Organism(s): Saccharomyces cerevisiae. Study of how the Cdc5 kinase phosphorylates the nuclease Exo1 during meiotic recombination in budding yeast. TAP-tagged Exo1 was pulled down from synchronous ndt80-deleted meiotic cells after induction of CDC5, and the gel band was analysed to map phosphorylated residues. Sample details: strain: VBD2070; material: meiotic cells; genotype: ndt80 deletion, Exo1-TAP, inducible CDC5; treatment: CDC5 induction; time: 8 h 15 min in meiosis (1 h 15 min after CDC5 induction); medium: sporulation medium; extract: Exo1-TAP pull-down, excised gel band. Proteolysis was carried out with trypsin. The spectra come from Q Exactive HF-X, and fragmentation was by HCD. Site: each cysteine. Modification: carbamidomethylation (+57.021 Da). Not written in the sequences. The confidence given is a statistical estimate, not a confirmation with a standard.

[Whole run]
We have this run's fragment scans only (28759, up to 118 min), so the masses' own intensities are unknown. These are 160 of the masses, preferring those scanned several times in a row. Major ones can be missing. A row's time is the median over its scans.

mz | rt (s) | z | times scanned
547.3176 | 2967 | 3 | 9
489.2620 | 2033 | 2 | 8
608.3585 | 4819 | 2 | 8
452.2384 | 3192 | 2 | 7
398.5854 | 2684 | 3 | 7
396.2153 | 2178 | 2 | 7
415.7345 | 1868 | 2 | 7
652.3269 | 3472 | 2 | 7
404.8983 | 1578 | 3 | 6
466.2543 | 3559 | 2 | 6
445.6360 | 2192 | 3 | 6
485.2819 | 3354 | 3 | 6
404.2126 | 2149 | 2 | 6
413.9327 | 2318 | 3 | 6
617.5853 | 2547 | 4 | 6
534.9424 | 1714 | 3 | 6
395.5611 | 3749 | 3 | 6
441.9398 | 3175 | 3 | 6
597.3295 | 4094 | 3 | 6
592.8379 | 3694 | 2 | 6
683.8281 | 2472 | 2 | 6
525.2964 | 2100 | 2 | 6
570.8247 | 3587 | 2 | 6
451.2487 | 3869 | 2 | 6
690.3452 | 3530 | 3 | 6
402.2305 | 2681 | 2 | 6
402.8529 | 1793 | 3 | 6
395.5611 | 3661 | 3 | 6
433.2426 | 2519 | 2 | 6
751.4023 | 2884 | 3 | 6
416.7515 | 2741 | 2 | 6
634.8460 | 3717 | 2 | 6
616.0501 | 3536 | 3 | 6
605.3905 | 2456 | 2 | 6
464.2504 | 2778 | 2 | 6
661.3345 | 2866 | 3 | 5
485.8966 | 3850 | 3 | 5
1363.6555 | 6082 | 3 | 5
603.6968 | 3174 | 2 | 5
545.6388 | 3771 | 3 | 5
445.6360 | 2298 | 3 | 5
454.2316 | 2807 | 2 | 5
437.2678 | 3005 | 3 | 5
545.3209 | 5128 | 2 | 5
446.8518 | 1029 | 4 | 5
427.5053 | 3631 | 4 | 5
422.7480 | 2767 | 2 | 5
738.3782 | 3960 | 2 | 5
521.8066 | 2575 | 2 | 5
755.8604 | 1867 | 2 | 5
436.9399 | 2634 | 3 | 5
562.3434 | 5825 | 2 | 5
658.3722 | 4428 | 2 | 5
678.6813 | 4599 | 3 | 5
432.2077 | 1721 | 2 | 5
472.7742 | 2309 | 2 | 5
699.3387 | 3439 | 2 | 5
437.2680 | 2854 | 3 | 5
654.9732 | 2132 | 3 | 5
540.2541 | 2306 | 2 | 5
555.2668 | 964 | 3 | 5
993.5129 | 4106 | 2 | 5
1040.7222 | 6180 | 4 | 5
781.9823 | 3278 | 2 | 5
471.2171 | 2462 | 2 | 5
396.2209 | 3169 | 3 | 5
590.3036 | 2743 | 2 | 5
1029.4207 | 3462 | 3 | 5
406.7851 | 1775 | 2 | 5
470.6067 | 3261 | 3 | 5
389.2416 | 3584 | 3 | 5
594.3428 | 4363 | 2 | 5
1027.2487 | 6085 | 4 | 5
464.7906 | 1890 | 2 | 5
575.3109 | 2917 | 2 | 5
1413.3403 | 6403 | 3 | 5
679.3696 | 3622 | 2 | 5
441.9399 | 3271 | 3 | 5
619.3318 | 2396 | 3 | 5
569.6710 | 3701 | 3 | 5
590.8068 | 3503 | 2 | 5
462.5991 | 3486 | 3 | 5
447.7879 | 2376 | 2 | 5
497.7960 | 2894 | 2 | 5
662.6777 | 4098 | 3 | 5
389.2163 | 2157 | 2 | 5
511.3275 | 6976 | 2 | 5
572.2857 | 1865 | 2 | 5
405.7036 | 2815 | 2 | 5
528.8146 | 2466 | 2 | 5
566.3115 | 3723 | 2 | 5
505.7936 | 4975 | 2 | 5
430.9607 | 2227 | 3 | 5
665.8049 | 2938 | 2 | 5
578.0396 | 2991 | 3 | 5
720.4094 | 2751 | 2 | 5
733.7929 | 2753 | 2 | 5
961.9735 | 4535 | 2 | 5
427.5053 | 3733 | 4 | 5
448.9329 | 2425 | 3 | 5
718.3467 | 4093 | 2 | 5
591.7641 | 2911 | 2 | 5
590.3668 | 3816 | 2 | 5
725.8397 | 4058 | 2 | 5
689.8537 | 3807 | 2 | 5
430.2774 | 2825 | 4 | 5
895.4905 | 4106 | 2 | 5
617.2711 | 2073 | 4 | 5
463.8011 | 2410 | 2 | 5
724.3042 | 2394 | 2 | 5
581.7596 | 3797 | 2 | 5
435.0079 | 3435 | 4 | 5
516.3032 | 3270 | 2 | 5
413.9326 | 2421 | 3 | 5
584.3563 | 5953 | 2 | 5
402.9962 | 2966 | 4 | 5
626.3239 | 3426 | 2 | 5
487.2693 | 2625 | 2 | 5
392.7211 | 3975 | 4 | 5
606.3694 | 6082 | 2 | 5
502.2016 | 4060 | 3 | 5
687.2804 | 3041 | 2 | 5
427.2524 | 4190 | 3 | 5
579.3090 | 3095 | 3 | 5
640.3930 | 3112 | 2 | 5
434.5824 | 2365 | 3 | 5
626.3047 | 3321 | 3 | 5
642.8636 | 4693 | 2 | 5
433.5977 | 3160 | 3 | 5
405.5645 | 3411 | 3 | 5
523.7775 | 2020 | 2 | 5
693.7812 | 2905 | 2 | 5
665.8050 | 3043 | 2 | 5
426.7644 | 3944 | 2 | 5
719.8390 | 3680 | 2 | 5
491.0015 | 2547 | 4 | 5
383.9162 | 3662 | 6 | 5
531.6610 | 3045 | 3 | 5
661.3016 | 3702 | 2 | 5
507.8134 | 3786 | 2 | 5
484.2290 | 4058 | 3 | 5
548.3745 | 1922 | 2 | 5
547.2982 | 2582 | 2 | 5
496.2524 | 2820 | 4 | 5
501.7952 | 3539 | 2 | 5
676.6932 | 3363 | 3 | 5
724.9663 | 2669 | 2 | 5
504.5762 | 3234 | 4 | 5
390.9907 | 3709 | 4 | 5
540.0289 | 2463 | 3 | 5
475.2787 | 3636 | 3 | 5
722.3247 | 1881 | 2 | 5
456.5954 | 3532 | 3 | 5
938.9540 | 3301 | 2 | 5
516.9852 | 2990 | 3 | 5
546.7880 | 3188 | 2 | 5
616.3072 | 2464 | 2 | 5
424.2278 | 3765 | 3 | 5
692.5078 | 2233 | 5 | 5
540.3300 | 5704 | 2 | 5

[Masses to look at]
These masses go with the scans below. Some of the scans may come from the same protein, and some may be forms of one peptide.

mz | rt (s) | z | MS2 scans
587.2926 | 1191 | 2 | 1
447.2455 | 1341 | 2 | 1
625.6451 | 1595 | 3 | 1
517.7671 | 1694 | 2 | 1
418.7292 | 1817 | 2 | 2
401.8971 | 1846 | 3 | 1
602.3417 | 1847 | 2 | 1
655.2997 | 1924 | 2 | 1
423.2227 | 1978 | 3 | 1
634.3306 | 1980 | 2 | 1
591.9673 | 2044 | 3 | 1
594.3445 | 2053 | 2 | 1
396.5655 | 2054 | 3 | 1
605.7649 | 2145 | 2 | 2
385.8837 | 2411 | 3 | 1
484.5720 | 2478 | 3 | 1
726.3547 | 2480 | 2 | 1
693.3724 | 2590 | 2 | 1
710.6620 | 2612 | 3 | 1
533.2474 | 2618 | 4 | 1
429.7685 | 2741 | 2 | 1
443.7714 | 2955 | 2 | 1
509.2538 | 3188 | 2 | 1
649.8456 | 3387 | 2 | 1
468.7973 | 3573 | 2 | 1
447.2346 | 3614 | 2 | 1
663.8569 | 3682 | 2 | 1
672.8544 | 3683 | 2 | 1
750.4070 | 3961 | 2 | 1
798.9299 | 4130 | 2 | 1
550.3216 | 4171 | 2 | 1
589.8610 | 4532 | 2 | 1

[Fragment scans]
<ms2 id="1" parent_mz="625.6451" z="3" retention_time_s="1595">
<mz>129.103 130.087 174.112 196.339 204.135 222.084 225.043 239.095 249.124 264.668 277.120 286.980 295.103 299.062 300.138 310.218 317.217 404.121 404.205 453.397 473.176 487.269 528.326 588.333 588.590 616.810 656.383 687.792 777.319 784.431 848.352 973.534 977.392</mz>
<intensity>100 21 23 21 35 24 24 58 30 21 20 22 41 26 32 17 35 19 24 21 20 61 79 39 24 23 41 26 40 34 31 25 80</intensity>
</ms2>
ID: RFNEDDAELQQPQRK via the M+1 peak 0.90
Annotation: 528.326 (y(4)), 264.668 (y(4)(2+)), 656.383 (y(5)), 784.431 (y(6)), 777.319 (b(6)), 848.352 (b(7)), 977.392 (b(8)), 129.103 (y(1)-18), 130.087 (y(1)-17)

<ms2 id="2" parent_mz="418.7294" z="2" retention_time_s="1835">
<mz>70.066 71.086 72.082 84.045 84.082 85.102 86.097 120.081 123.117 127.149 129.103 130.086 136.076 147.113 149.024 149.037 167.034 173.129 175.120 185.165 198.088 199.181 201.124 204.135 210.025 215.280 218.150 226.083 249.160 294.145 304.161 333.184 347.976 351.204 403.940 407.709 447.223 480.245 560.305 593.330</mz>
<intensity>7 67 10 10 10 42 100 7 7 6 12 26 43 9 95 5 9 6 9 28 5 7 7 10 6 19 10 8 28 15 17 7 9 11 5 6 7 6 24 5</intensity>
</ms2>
ID: YILNDAK 0.90
Annotation: 147.113 (y(1)), 218.150 (y(2)), 447.223 (y(4)), 560.305 (y(5)), 129.103 (y(1)-18), 130.086 (y(1)-17), 201.124 (y(2)-17), 249.160 (a(2)), 84.082 (immonium K-17), 86.097 (immonium L/I), 136.076 (immonium Y)

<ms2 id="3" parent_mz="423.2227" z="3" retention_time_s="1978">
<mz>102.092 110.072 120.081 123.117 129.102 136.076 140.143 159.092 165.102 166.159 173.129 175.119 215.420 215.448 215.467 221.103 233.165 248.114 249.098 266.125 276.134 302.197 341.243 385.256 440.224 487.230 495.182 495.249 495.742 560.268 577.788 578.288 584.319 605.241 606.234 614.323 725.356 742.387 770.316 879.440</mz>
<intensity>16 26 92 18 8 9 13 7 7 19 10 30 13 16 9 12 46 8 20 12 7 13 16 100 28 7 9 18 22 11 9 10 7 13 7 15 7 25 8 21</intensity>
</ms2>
ID: LFQHQNDPLR 0.99
Annotation: 175.119 (y(1)), 385.256 (y(3)), 614.323 (y(5)), 742.387 (y(6)), 879.440 (y(7)), 440.224 (y(7)(2+)), 577.788 (y(9)(2+)), 725.356 (y(6)-17), 495.249 (y(8)-18(2+)), 495.742 (y(8)-17(2+)), 233.165 (a(2)), 266.125 (internal-QH), 276.134 (internal-FQ), 110.072 (immonium H), 120.081 (immonium F), 578.288 (y(9)(2+)+i)

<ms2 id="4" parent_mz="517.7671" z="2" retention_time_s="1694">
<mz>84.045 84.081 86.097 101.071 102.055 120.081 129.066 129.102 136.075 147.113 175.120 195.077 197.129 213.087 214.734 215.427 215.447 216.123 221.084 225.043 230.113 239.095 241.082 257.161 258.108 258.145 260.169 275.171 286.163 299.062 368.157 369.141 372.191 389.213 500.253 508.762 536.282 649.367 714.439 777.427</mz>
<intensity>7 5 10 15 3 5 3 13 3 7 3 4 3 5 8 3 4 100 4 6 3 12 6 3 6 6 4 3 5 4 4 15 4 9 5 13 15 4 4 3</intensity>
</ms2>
ID: QEQIFNQK 0.99
Annotation: 147.113 (y(1)), 275.171 (y(2)), 389.213 (y(3)), 536.282 (y(4)), 649.367 (y(5)), 777.427 (y(6)), 258.108 (b(2)), 129.102 (y(1)-18), 257.161 (y(2)-18), 258.145 (y(2)-17), 372.191 (y(3)-17), 241.082 (b(2)-17), 368.157 (b(3)-18), 369.141 (b(3)-17), 101.071 (a(1)), 230.113 (a(2)), 508.762 (prec-18(2+)), 84.045 (immonium E-18), 84.081 (immonium K-17), 86.097 (immonium L/I), 102.055 (immonium E), 120.081 (immonium F)

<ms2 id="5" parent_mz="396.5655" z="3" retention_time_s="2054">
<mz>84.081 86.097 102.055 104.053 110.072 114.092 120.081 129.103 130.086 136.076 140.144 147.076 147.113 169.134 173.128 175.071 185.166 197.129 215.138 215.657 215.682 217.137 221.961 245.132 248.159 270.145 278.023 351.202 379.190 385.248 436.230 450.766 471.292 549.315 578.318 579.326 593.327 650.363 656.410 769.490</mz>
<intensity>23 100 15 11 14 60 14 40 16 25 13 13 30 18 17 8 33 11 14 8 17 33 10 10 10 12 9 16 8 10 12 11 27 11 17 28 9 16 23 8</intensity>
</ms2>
ID: SSIMIGKPLNK 0.99
Annotation: 147.113 (y(1)), 471.292 (y(4)), 656.410 (y(6)), 769.490 (y(7)), 385.248 (y(7)(2+)), 450.766 (y(8)(2+)), 175.071 (b(2)), 129.103 (y(1)-18), 130.086 (y(1)-17), 270.145 (b(3)-18), 147.076 (a(2)), 84.081 (immonium K-17), 86.097 (immonium L/I), 104.053 (immonium M)

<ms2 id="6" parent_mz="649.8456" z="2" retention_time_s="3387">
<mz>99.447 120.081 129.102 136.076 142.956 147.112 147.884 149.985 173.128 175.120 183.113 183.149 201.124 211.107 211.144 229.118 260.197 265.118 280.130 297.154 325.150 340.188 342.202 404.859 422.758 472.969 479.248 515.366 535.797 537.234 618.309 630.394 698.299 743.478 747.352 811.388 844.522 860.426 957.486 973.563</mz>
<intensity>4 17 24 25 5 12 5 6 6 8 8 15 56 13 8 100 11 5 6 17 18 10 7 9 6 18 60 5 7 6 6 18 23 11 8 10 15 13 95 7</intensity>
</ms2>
ID: EVIPLENEDLK 0.98
Annotation: 147.112 (y(1)), 260.197 (y(2)), 618.309 (y(5)), 747.352 (y(6)), 957.486 (y(8)), 479.248 (y(8)(2+)), 229.118 (b(2)), 342.202 (b(3)), 129.102 (y(1)-18), 211.107 (b(2)-18), 201.124 (a(2)), 183.149 (internal-IP-28), 211.144 (internal-IP), 340.188 (internal-PLE), 698.299 (internal-PLENED)

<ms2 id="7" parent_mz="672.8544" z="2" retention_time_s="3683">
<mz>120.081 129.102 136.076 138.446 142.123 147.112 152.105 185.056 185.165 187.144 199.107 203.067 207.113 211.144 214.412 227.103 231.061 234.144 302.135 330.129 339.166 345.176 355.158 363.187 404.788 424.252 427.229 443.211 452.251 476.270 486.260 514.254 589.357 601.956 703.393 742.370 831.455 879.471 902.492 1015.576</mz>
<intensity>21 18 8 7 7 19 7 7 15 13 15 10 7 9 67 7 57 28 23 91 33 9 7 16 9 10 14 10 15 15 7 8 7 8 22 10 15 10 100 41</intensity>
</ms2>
ID: DDVIAQNLIESK 0.99
Annotation: 147.112 (y(1)), 234.144 (y(2)), 363.187 (y(3)), 476.270 (y(4)), 589.357 (y(5)), 703.393 (y(6)), 831.455 (y(7)), 902.492 (y(8)), 1015.576 (y(9)), 231.061 (b(2)), 330.129 (b(3)), 443.211 (b(4)), 514.254 (b(5)), 129.102 (y(1)-18), 345.176 (y(3)-18), 203.067 (a(2)), 302.135 (a(3)), 427.229 (internal-IAQN)

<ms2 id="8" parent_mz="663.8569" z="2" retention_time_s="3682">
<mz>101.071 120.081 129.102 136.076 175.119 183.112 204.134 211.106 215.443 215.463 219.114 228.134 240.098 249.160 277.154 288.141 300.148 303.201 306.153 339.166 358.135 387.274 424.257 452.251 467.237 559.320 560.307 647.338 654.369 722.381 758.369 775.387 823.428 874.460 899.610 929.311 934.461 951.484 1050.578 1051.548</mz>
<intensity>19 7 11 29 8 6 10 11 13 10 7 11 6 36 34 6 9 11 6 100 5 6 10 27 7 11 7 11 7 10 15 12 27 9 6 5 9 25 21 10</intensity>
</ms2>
ID: YLVQTYGDVLR 0.99
Annotation: 175.119 (y(1)), 387.274 (y(3)), 559.320 (y(5)), 722.381 (y(6)), 823.428 (y(7)), 951.484 (y(8)), 277.154 (b(2)), 934.461 (y(8)-17), 467.237 (y(8)-18(2+)), 249.160 (a(2)), 101.071 (immonium Q), 136.076 (immonium Y)

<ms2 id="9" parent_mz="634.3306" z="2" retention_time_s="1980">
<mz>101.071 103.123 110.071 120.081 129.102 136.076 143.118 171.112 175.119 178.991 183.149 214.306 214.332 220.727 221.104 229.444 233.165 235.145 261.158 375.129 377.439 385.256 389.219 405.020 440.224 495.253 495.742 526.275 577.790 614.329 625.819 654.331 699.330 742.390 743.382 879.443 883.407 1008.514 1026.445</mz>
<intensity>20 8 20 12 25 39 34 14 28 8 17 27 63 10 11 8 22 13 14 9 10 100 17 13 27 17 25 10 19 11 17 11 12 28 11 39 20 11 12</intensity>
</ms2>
The same neutral mass as scan 3, at another charge and at about the same time. Shared peaks include scan 3's y(1), y(3), y(5), y(6), y(7), y(7)(2+) and y(9)(2+).
ID: LFQHQNDPLR 0.99
Annotation: 175.119 (y(1)), 385.256 (y(3)), 614.329 (y(5)), 742.390 (y(6)), 879.443 (y(7)), 440.224 (y(7)(2+)), 577.790 (y(9)(2+)), 261.158 (b(2)), 389.219 (b(3)), 526.275 (b(4)), 654.331 (b(5)), 883.407 (b(7)), 495.253 (y(8)-18(2+)), 495.742 (y(8)-17(2+)), 233.165 (a(2)), 625.819 (prec-17(2+)), 101.071 (immonium Q), 110.071 (immonium H), 120.081 (immonium F)

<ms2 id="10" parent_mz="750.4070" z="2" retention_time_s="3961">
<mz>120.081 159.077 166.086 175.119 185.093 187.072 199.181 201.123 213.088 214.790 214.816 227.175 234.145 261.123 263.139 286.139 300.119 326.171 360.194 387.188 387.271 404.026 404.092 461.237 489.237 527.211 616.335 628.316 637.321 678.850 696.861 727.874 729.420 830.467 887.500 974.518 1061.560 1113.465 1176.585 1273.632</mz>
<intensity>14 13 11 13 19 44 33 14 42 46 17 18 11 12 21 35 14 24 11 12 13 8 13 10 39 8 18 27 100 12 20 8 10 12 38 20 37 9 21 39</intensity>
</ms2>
ID: LLPDSSGTINDVLR 0.99
Annotation: 175.119 (y(1)), 387.271 (y(3)), 616.335 (y(5)), 729.420 (y(6)), 830.467 (y(7)), 887.500 (y(8)), 974.518 (y(9)), 1061.560 (y(10)), 1176.585 (y(11)), 1273.632 (y(12)), 637.321 (y(12)(2+)), 227.175 (b(2)), 628.316 (y(12)-18(2+)), 199.181 (a(2)), 159.077 (internal-GT), 185.093 (internal-PD-28), 213.088 (internal-PD), 300.119 (internal-PDS), 326.171 (internal-LPD)

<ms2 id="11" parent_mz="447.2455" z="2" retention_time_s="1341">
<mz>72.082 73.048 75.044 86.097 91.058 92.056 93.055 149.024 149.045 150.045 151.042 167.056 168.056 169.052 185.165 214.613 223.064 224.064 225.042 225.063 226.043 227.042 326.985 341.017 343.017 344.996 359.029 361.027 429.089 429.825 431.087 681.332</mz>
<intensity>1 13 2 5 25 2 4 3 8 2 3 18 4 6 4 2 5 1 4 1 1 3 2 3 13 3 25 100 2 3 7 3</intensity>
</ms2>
ID: IVSQYQR 0.60
Annotation: 681.332 (y(5)), 185.165 (a(2)), 72.082 (immonium V), 86.097 (immonium L/I)

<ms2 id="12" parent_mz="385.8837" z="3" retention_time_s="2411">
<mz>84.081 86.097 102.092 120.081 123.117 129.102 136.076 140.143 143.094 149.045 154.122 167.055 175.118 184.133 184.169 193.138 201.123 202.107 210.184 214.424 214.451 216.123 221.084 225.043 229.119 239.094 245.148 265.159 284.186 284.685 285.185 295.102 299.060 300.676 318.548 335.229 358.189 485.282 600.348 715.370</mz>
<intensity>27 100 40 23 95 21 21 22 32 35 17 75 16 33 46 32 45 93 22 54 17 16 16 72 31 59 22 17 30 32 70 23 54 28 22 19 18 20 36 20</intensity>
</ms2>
ID: LDLVDPEKAR 0.90
Annotation: 175.118 (y(1)), 600.348 (y(5)), 300.676 (y(5)(2+)), 715.370 (y(6)), 358.189 (y(6)(2+)), 229.119 (b(2)), 485.282 (y(4)-18), 201.123 (a(2)), 84.081 (immonium K-17), 86.097 (immonium L/I)

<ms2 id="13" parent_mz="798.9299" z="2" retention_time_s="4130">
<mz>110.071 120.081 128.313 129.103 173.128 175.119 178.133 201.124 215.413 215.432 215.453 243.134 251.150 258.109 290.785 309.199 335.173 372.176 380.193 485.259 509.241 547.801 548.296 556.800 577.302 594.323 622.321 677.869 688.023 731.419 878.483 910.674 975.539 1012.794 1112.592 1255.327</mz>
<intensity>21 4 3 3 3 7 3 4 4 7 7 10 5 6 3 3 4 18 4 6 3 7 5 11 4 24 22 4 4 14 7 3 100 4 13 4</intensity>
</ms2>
ID: IEELHPFPFAQLR 0.99
Annotation: 175.119 (y(1)), 731.419 (y(6)), 878.483 (y(7)), 975.539 (y(8)), 1112.592 (y(9)), 556.800 (y(9)(2+)), 677.869 (y(11)(2+)), 243.134 (b(2)), 372.176 (b(3)), 485.259 (b(4)), 622.321 (b(5)), 594.323 (a(5)), 251.150 (internal-LH), 380.193 (internal-ELH), 110.071 (immonium H), 120.081 (immonium F)

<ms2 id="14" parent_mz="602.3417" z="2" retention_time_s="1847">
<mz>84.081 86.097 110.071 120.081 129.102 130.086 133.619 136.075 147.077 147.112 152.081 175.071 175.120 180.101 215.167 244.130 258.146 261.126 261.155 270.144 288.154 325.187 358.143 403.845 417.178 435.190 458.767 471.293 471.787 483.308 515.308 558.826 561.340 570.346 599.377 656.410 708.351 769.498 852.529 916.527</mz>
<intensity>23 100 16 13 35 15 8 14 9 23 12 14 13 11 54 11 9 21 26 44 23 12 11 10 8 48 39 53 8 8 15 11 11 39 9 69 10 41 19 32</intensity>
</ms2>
Compared with scan 5, the neutral mass is about 15.99 Da heavier. The peaks in common include scan 5's b(2), y(1), y(4), y(6) and y(7). Moved by the same mass, divided by the ion's charge: that scan's y(8)(2+) to 458.767.
ID: SSIM(ox)IGKPLNK 0.99
Annotation: 147.112 (y(1)), 261.155 (y(2)), 471.293 (y(4)), 656.410 (y(6)), 769.498 (y(7)), 916.527 (y(8)), 458.767 (y(8)(2+)), 515.308 (y(9)(2+)), 558.826 (y(10)(2+)), 175.071 (b(2)), 288.154 (b(3)), 435.190 (b(4)), 129.102 (y(1)-18), 130.086 (y(1)-17), 244.130 (y(2)-17), 852.529 (y(8)-64), 483.308 (y(9)-64(2+)), 270.144 (b(3)-18), 417.178 (b(4)-18), 147.077 (a(2)), 570.346 (prec-64(2+)), 261.126 (internal-IM(ox)), 325.187 (internal-PLN), 84.081 (immonium K-17), 86.097 (immonium L/I)

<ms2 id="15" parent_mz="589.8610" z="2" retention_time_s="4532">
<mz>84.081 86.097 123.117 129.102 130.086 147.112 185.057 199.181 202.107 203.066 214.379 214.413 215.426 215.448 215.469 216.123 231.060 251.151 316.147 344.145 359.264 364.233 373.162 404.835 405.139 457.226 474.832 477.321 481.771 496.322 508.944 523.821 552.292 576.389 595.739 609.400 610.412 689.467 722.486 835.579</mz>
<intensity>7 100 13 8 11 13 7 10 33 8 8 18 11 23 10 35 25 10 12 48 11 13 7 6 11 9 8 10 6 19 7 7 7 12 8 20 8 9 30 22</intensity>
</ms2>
ID: DDLLLIHLVK 0.99
Annotation: 147.112 (y(1)), 359.264 (y(3)), 496.322 (y(4)), 609.400 (y(5)), 722.486 (y(6)), 835.579 (y(7)), 474.832 (y(8)(2+)), 231.060 (b(2)), 344.145 (b(3)), 457.226 (b(4)), 129.102 (y(1)-18), 130.086 (y(1)-17), 203.066 (a(2)), 316.147 (a(3)), 251.151 (internal-IH), 364.233 (internal-LIH), 477.321 (internal-LLIH), 84.081 (immonium K-17), 86.097 (immonium L/I)

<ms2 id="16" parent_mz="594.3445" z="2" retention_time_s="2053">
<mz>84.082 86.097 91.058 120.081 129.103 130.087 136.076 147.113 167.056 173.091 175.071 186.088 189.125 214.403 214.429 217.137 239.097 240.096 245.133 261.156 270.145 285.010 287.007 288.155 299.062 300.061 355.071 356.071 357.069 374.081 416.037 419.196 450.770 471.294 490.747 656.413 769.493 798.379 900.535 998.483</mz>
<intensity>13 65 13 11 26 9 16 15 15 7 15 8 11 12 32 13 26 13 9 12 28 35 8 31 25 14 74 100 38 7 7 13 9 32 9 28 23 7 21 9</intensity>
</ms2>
Same neutral mass as scan 5, in a different charge state and at about the same time. Shared peaks include scan 5's b(2), y(1), y(4), y(6), y(7) and y(8)(2+).
ID: SSIMIGKPLNK 0.99
Annotation: 147.113 (y(1)), 261.156 (y(2)), 471.294 (y(4)), 656.413 (y(6)), 769.493 (y(7)), 900.535 (y(8)), 450.770 (y(8)(2+)), 175.071 (b(2)), 288.155 (b(3)), 419.196 (b(4)), 129.103 (y(1)-18), 130.087 (y(1)-17), 270.145 (b(3)-18), 84.082 (immonium K-17), 86.097 (immonium L/I)

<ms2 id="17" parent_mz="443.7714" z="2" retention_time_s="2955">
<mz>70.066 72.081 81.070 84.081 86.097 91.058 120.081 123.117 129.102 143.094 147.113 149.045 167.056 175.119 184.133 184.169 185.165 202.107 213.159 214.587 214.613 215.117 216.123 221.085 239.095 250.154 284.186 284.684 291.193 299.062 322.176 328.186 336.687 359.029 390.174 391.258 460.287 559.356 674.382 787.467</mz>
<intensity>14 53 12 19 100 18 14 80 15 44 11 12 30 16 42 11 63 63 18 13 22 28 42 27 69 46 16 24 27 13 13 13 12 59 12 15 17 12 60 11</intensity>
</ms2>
ID: VLDVLATR 0.98
Annotation: 175.119 (y(1)), 460.287 (y(4)), 559.356 (y(5)), 674.382 (y(6)), 787.467 (y(7)), 213.159 (b(2)), 328.186 (b(3)), 185.165 (a(2)), 72.081 (immonium V), 86.097 (immonium L/I)

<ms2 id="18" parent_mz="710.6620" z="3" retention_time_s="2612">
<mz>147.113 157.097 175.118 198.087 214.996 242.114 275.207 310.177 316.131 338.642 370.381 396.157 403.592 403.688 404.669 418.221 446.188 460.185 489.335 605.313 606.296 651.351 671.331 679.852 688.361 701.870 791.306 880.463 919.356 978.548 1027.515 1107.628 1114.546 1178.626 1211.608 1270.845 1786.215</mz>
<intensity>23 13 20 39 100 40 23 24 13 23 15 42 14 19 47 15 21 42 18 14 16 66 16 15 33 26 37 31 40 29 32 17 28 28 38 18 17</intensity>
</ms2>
ID: HGHNETDQPSFTQPLMYK 0.99
Annotation: 147.113 (y(1)), 310.177 (y(2)), 651.351 (y(5)), 880.463 (y(7)), 1027.515 (y(8)), 1114.546 (y(9)), 1211.608 (y(10)), 446.188 (b(4)), 338.642 (b(6)(2+)), 791.306 (b(7)), 396.157 (b(7)(2+)), 919.356 (b(8)), 460.185 (b(8)(2+))

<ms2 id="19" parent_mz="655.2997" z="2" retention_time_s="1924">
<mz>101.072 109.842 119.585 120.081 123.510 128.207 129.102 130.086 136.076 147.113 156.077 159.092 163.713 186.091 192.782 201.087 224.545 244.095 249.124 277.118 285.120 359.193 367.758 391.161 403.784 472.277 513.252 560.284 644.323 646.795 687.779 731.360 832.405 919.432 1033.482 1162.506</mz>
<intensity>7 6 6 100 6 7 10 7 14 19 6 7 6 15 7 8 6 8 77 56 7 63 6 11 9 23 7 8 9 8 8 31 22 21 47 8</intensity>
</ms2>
ID: FENSTSGDLPDK 0.99
Annotation: 147.113 (y(1)), 359.193 (y(3)), 472.277 (y(4)), 644.323 (y(6)), 731.360 (y(7)), 832.405 (y(8)), 919.432 (y(9)), 1033.482 (y(10)), 277.118 (b(2)), 391.161 (b(3)), 129.102 (y(1)-18), 130.086 (y(1)-17), 249.124 (a(2)), 244.095 (internal-EN), 120.081 (immonium F)

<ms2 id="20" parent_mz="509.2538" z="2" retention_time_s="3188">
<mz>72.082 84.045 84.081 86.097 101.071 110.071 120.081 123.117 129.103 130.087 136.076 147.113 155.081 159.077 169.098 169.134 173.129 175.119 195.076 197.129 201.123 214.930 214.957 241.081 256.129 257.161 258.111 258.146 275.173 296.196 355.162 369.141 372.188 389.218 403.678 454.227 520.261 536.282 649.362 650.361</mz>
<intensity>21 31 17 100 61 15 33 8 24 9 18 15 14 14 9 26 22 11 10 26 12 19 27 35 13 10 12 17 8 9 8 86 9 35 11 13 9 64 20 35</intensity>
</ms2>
Compared with scan 4, the neutral mass is about 17.03 Da lighter. Shared peaks include that scan's y(1), y(2), y(3), y(4) and y(5). Moved by the same mass: scan 4's b(2) to 241.081.
ID: (pyro)-QEQIFNQK 0.99
Annotation: 147.113 (y(1)), 275.173 (y(2)), 389.218 (y(3)), 536.282 (y(4)), 649.362 (y(5)), 241.081 (b(2)), 369.141 (b(3)), 129.103 (y(1)-18), 130.087 (y(1)-17), 257.161 (y(2)-18), 258.146 (y(2)-17), 372.188 (y(3)-17), 84.045 (a(1)), 258.111 (internal-EQ), 84.081 (immonium K-17), 86.097 (immonium L/I), 101.071 (immonium Q), 120.081 (immonium F)

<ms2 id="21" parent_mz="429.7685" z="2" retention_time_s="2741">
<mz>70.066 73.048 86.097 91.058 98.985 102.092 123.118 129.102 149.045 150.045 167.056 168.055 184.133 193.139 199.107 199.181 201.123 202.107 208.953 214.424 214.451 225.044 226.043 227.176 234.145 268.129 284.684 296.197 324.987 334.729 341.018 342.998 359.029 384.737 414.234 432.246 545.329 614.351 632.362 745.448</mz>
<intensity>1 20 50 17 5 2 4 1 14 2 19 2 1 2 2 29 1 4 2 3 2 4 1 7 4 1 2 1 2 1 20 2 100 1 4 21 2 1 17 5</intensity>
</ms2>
ID: LLSLPTSK 0.99
Annotation: 234.145 (y(2)), 432.246 (y(4)), 545.329 (y(5)), 632.362 (y(6)), 745.448 (y(7)), 227.176 (b(2)), 129.102 (y(1)-18), 414.234 (y(4)-18), 614.351 (y(6)-18), 296.197 (b(3)-18), 199.181 (a(2)), 70.066 (immonium P), 86.097 (immonium L/I)

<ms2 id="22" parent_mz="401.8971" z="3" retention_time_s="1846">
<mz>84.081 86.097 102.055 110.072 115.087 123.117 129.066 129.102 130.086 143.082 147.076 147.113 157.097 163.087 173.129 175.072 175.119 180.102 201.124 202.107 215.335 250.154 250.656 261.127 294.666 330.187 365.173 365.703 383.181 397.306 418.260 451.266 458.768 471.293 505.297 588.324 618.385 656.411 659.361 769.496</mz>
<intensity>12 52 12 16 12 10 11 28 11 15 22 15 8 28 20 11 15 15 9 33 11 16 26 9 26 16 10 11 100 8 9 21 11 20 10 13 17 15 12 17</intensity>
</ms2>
The same neutral mass as scan 14, in a different charge state and at about the same time. Recurring here: scan 14's b(2), y(1), y(4), y(6), y(7) and y(8)(2+).
ID: SSIM(ox)IGKPLNK 0.99
Annotation: 147.113 (y(1)), 471.293 (y(4)), 656.411 (y(6)), 769.496 (y(7)), 458.768 (y(8)(2+)), 175.072 (b(2)), 129.102 (y(1)-18), 130.086 (y(1)-17), 147.076 (a(2)), 84.081 (immonium K-17), 86.097 (immonium L/I)

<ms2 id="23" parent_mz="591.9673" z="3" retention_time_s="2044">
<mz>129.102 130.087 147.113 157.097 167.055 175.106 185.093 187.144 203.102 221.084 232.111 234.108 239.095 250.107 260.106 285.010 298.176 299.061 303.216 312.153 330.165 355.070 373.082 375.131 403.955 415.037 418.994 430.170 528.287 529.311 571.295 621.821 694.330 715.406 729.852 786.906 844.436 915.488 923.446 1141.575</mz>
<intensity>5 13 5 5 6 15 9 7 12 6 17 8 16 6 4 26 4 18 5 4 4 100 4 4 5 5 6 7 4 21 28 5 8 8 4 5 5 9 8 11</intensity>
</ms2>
ID: TTLDTTPEAESVPEKR 0.99
Annotation: 303.216 (y(2)), 529.311 (y(4)), 715.406 (y(6)), 844.436 (y(7)), 915.488 (y(8)), 1141.575 (y(10)), 571.295 (y(10)(2+)), 621.821 (y(11)(2+)), 729.852 (y(13)(2+)), 203.102 (b(2)), 185.093 (b(2)-18), 298.176 (b(3)-18), 175.106 (a(2)), 312.153 (internal-TLD-18), 330.165 (internal-TLD)

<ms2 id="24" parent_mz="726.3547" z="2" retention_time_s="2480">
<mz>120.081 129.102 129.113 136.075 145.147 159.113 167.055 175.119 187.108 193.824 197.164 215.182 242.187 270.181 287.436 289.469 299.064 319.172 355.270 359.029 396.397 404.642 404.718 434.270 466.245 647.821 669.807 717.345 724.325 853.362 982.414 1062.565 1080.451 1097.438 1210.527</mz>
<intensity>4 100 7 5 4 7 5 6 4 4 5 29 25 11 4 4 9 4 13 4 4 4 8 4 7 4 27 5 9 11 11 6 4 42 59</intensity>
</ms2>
ID: LKIDEEEEFGSR 0.99
Annotation: 175.119 (y(1)), 319.172 (y(3)), 466.245 (y(4)), 724.325 (y(6)), 853.362 (y(7)), 982.414 (y(8)), 1097.438 (y(9)), 1210.527 (y(10)), 669.807 (y(11)(2+)), 242.187 (b(2)), 355.270 (b(3)), 717.345 (prec-18(2+)), 120.081 (immonium F), 129.113 (immonium R)

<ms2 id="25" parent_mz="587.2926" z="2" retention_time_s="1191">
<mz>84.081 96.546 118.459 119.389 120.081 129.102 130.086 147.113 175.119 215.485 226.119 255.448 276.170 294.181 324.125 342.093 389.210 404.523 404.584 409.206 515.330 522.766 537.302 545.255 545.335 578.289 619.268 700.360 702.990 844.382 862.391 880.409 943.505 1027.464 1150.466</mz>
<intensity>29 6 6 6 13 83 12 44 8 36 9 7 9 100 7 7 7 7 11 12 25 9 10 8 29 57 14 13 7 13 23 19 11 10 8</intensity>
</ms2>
ID: ETDKYKDFK 0.99
Annotation: 147.113 (y(1)), 294.181 (y(2)), 409.206 (y(3)), 537.302 (y(4)), 700.360 (y(5)), 943.505 (y(7)), 522.766 (y(8)(2+)), 880.409 (b(7)), 1027.464 (b(8)), 129.102 (y(1)-18), 130.086 (y(1)-17), 276.170 (y(2)-18), 619.268 (b(5)-18), 862.391 (b(7)-18), 578.289 (prec-18(2+)), 84.081 (immonium K-17), 120.081 (immonium F)

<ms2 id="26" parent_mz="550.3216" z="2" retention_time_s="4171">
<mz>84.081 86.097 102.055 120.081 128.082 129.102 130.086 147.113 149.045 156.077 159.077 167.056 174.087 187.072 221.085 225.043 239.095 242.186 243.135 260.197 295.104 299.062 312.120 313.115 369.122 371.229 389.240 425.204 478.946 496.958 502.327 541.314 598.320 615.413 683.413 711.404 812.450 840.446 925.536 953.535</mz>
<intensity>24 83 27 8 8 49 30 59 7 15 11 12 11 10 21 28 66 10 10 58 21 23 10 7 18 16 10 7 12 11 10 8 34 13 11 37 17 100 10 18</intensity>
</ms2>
ID: QNLELIELK 0.98
Annotation: 147.113 (y(1)), 260.197 (y(2)), 389.240 (y(3)), 502.327 (y(4)), 615.413 (y(5)), 598.320 (b(5)), 711.404 (b(6)), 840.446 (b(7)), 953.535 (b(8)), 129.102 (y(1)-18), 130.086 (y(1)-17), 242.186 (y(2)-18), 371.229 (y(3)-18), 683.413 (a(6)), 812.450 (a(7)), 925.536 (a(8)), 541.314 (prec-18(2+)), 243.135 (internal-LE), 84.081 (immonium K-17), 86.097 (immonium L/I), 102.055 (immonium E)

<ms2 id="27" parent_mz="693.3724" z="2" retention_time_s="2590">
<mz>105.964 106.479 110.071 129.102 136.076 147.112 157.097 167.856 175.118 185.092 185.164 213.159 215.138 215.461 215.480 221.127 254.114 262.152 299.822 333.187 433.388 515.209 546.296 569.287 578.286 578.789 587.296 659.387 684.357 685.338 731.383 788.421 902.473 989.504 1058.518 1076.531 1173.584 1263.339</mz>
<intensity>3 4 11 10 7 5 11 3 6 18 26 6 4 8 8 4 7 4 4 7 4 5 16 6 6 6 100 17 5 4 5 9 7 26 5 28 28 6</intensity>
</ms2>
ID: LVPSSNEINVASR 0.99
Annotation: 175.118 (y(1)), 262.152 (y(2)), 333.187 (y(3)), 546.296 (y(5)), 659.387 (y(6)), 788.421 (y(7)), 902.473 (y(8)), 989.504 (y(9)), 1076.531 (y(10)), 1173.584 (y(11)), 587.296 (y(11)(2+)), 213.159 (b(2)), 1058.518 (y(10)-18), 578.286 (y(11)-18(2+)), 578.789 (y(11)-17(2+)), 185.164 (a(2)), 684.357 (prec-18(2+)), 157.097 (internal-PS-28), 185.092 (internal-PS), 515.209 (internal-PSSNE)

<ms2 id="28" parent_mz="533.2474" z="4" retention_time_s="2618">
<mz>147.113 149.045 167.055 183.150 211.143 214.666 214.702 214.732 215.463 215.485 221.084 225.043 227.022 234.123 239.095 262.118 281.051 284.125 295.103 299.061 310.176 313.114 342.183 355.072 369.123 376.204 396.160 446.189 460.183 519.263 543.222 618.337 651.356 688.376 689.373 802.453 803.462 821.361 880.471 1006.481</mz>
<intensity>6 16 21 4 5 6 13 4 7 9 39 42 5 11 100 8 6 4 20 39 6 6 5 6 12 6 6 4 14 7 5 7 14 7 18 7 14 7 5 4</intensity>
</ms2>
Same neutral mass as scan 18, in a different charge state and at about the same time. The peaks in common include that scan's b(4), b(7)(2+), b(8)(2+), y(1), y(2), y(5) and y(7).
ID: HGHNETDQPSFTQPLMYK 0.90
Annotation: 147.113 (y(1)), 310.176 (y(2)), 651.356 (y(5)), 880.471 (y(7)), 446.189 (b(4)), 396.160 (b(7)(2+)), 460.183 (b(8)(2+)), 543.222 (b(10)-18(2+))

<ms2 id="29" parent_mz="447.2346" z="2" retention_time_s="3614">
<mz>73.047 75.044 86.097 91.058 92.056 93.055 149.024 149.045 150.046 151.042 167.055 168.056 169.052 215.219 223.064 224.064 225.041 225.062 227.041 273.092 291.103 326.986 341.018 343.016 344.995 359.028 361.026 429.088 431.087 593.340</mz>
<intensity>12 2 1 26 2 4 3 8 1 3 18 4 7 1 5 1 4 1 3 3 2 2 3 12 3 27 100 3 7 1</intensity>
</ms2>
ID: NWSIFAR 0.40
Annotation: 593.340 (y(5)), 86.097 (immonium L/I)

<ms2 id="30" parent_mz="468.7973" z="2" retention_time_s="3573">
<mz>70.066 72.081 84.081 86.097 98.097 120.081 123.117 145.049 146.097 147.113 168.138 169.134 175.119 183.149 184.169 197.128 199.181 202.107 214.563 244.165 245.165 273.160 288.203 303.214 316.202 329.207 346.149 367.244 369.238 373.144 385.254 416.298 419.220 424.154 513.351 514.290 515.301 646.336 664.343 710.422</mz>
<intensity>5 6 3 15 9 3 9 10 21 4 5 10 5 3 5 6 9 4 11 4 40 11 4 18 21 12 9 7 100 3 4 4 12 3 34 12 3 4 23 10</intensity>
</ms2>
ID: ILPVPELR 0.90
Annotation: 175.119 (y(1)), 288.203 (y(2)), 514.290 (y(4)), 710.422 (y(6)), 199.181 (a(2)), 70.066 (immonium P), 72.081 (immonium V), 86.097 (immonium L/I)

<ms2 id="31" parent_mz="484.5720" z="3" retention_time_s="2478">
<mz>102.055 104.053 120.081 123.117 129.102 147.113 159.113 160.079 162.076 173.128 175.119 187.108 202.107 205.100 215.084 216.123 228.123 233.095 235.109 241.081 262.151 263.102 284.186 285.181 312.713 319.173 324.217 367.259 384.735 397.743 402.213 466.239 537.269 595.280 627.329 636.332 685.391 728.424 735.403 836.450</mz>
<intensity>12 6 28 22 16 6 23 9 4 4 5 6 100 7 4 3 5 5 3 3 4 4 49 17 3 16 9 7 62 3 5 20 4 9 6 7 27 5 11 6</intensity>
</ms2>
The same neutral mass as scan 24, in a different charge state and at about the same time. Recurring here: that scan's y(1), y(3) and y(4).
ID: LKIDEEEEFGSR 0.90
Annotation: 175.119 (y(1)), 262.151 (y(2)), 319.173 (y(3)), 466.239 (y(4)), 595.280 (y(5)), 102.055 (immonium E), 120.081 (immonium F)

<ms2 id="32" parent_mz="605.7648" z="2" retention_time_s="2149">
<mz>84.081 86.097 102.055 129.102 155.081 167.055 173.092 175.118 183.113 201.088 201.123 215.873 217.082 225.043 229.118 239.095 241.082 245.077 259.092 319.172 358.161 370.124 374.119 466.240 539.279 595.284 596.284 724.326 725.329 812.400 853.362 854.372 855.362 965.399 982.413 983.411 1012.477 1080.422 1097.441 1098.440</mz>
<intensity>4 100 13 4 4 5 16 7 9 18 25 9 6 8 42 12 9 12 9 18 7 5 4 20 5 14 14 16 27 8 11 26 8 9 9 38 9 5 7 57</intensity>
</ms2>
Compared with scan 31, the neutral mass is about 241.18 Da lighter. The peaks in common include that scan's y(1), y(3), y(4) and y(5).
ID: IDEEEEFGSR 0.99
Annotation: 175.118 (y(1)), 319.172 (y(3)), 466.240 (y(4)), 595.284 (y(5)), 724.326 (y(6)), 853.362 (y(7)), 982.413 (y(8)), 1097.441 (y(9)), 229.118 (b(2)), 358.161 (b(3)), 201.123 (a(2)), 217.082 (internal-DE-28), 241.082 (internal-EE-18), 245.077 (internal-DE), 259.092 (internal-EE), 374.119 (internal-DEE), 86.097 (immonium L/I), 102.055 (immonium E)

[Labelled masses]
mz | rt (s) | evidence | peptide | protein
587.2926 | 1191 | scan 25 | ETDKYKDFK | KGD1
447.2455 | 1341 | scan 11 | IVSQYQR (uncertain) | NOP14, if the peptide is right
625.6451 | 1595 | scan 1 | RFNEDDAELQQPQRK via the M+1 peak | NOP14
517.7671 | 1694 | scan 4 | QEQIFNQK | SEC21
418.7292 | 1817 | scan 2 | YILNDAK | CYM1
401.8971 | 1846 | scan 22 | SSIM(ox)IGKPLNK | PMS1
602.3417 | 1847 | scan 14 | SSIM(ox)IGKPLNK | PMS1
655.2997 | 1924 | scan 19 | FENSTSGDLPDK | SEC21
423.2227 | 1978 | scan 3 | LFQHQNDPLR | SEC21
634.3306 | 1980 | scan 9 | LFQHQNDPLR | SEC21
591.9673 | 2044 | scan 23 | TTLDTTPEAESVPEKR | SEC21
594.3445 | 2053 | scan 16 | SSIMIGKPLNK | PMS1
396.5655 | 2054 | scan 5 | SSIMIGKPLNK | PMS1
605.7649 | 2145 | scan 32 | IDEEEEFGSR | PMS1
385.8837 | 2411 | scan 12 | LDLVDPEKAR | MGM1
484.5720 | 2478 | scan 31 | LKIDEEEEFGSR | PMS1
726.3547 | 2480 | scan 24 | LKIDEEEEFGSR | PMS1
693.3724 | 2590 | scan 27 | LVPSSNEINVASR | a variant or close relative of EMW1
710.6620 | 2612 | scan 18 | HGHNETDQPSFTQPLMYK | KGD1
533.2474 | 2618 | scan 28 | HGHNETDQPSFTQPLMYK | KGD1
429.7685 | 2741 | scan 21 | LLSLPTSK | PMS1
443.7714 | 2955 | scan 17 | VLDVLATR | MGM1
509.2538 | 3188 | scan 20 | (pyro)-QEQIFNQK | SEC21
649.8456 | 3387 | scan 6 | EVIPLENEDLK | PSY2
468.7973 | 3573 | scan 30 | ILPVPELR | CYM1
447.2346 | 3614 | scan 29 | NWSIFAR (only a guess) | EMW1, if the peptide is right
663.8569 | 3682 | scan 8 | YLVQTYGDVLR | PSY2
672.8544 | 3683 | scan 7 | DDVIAQNLIESK | SEC21
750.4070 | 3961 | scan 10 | LLPDSSGTINDVLR | FBP1
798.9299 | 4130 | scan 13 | IEELHPFPFAQLR | KGD1 (or a close relative)
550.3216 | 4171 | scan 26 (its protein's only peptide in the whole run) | QNLELIELK | RAD50 (rests on one peptide)
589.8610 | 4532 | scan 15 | DDLLLIHLVK | PSY2

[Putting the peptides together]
- Scans 2 and 30: 2 peptides of Presequence protease, mitochondrial (CYM1, P32898). These scans cover residues 34-41 and 892-898 of its 989 residues.
- Scans 3, 4, 7, 9, 19, 20 and 23: 5 peptides of Coatomer subunit gamma (SEC21, P32074). These scans cover residues 9-20, 73-82, 563-574, 623-630 and 633-648 of its 935 residues.
- Scans 5, 14, 16, 21, 22, 24, 31 and 32: 4 peptides of DNA mismatch repair protein PMS1 (PMS1, P14242). These scans cover residues 755-766, 769-776 and 819-829 of its 873 residues.
- Scans 6, 8 and 15: 3 peptides of Serine/threonine-protein phosphatase 4 regulatory subunit 3 (PSY2, P40164). These scans cover residues 277-287, 606-615 and 757-767 of its 858 residues.
- Scans 12 and 17: 2 peptides of Dynamin-like GTPase MGM1, mitochondrial (MGM1, P32266). These scans cover residues 387-396 and 572-579 of its 881 residues.
- Scans 13, 18, 25 and 28: 3 peptides of 2-oxoglutarate dehydrogenase, mitochondrial (KGD1, P20967). These scans cover residues 506-523, 921-933 and 971-979 of its 1014 residues. 1 of the peptides could also come from a close relative.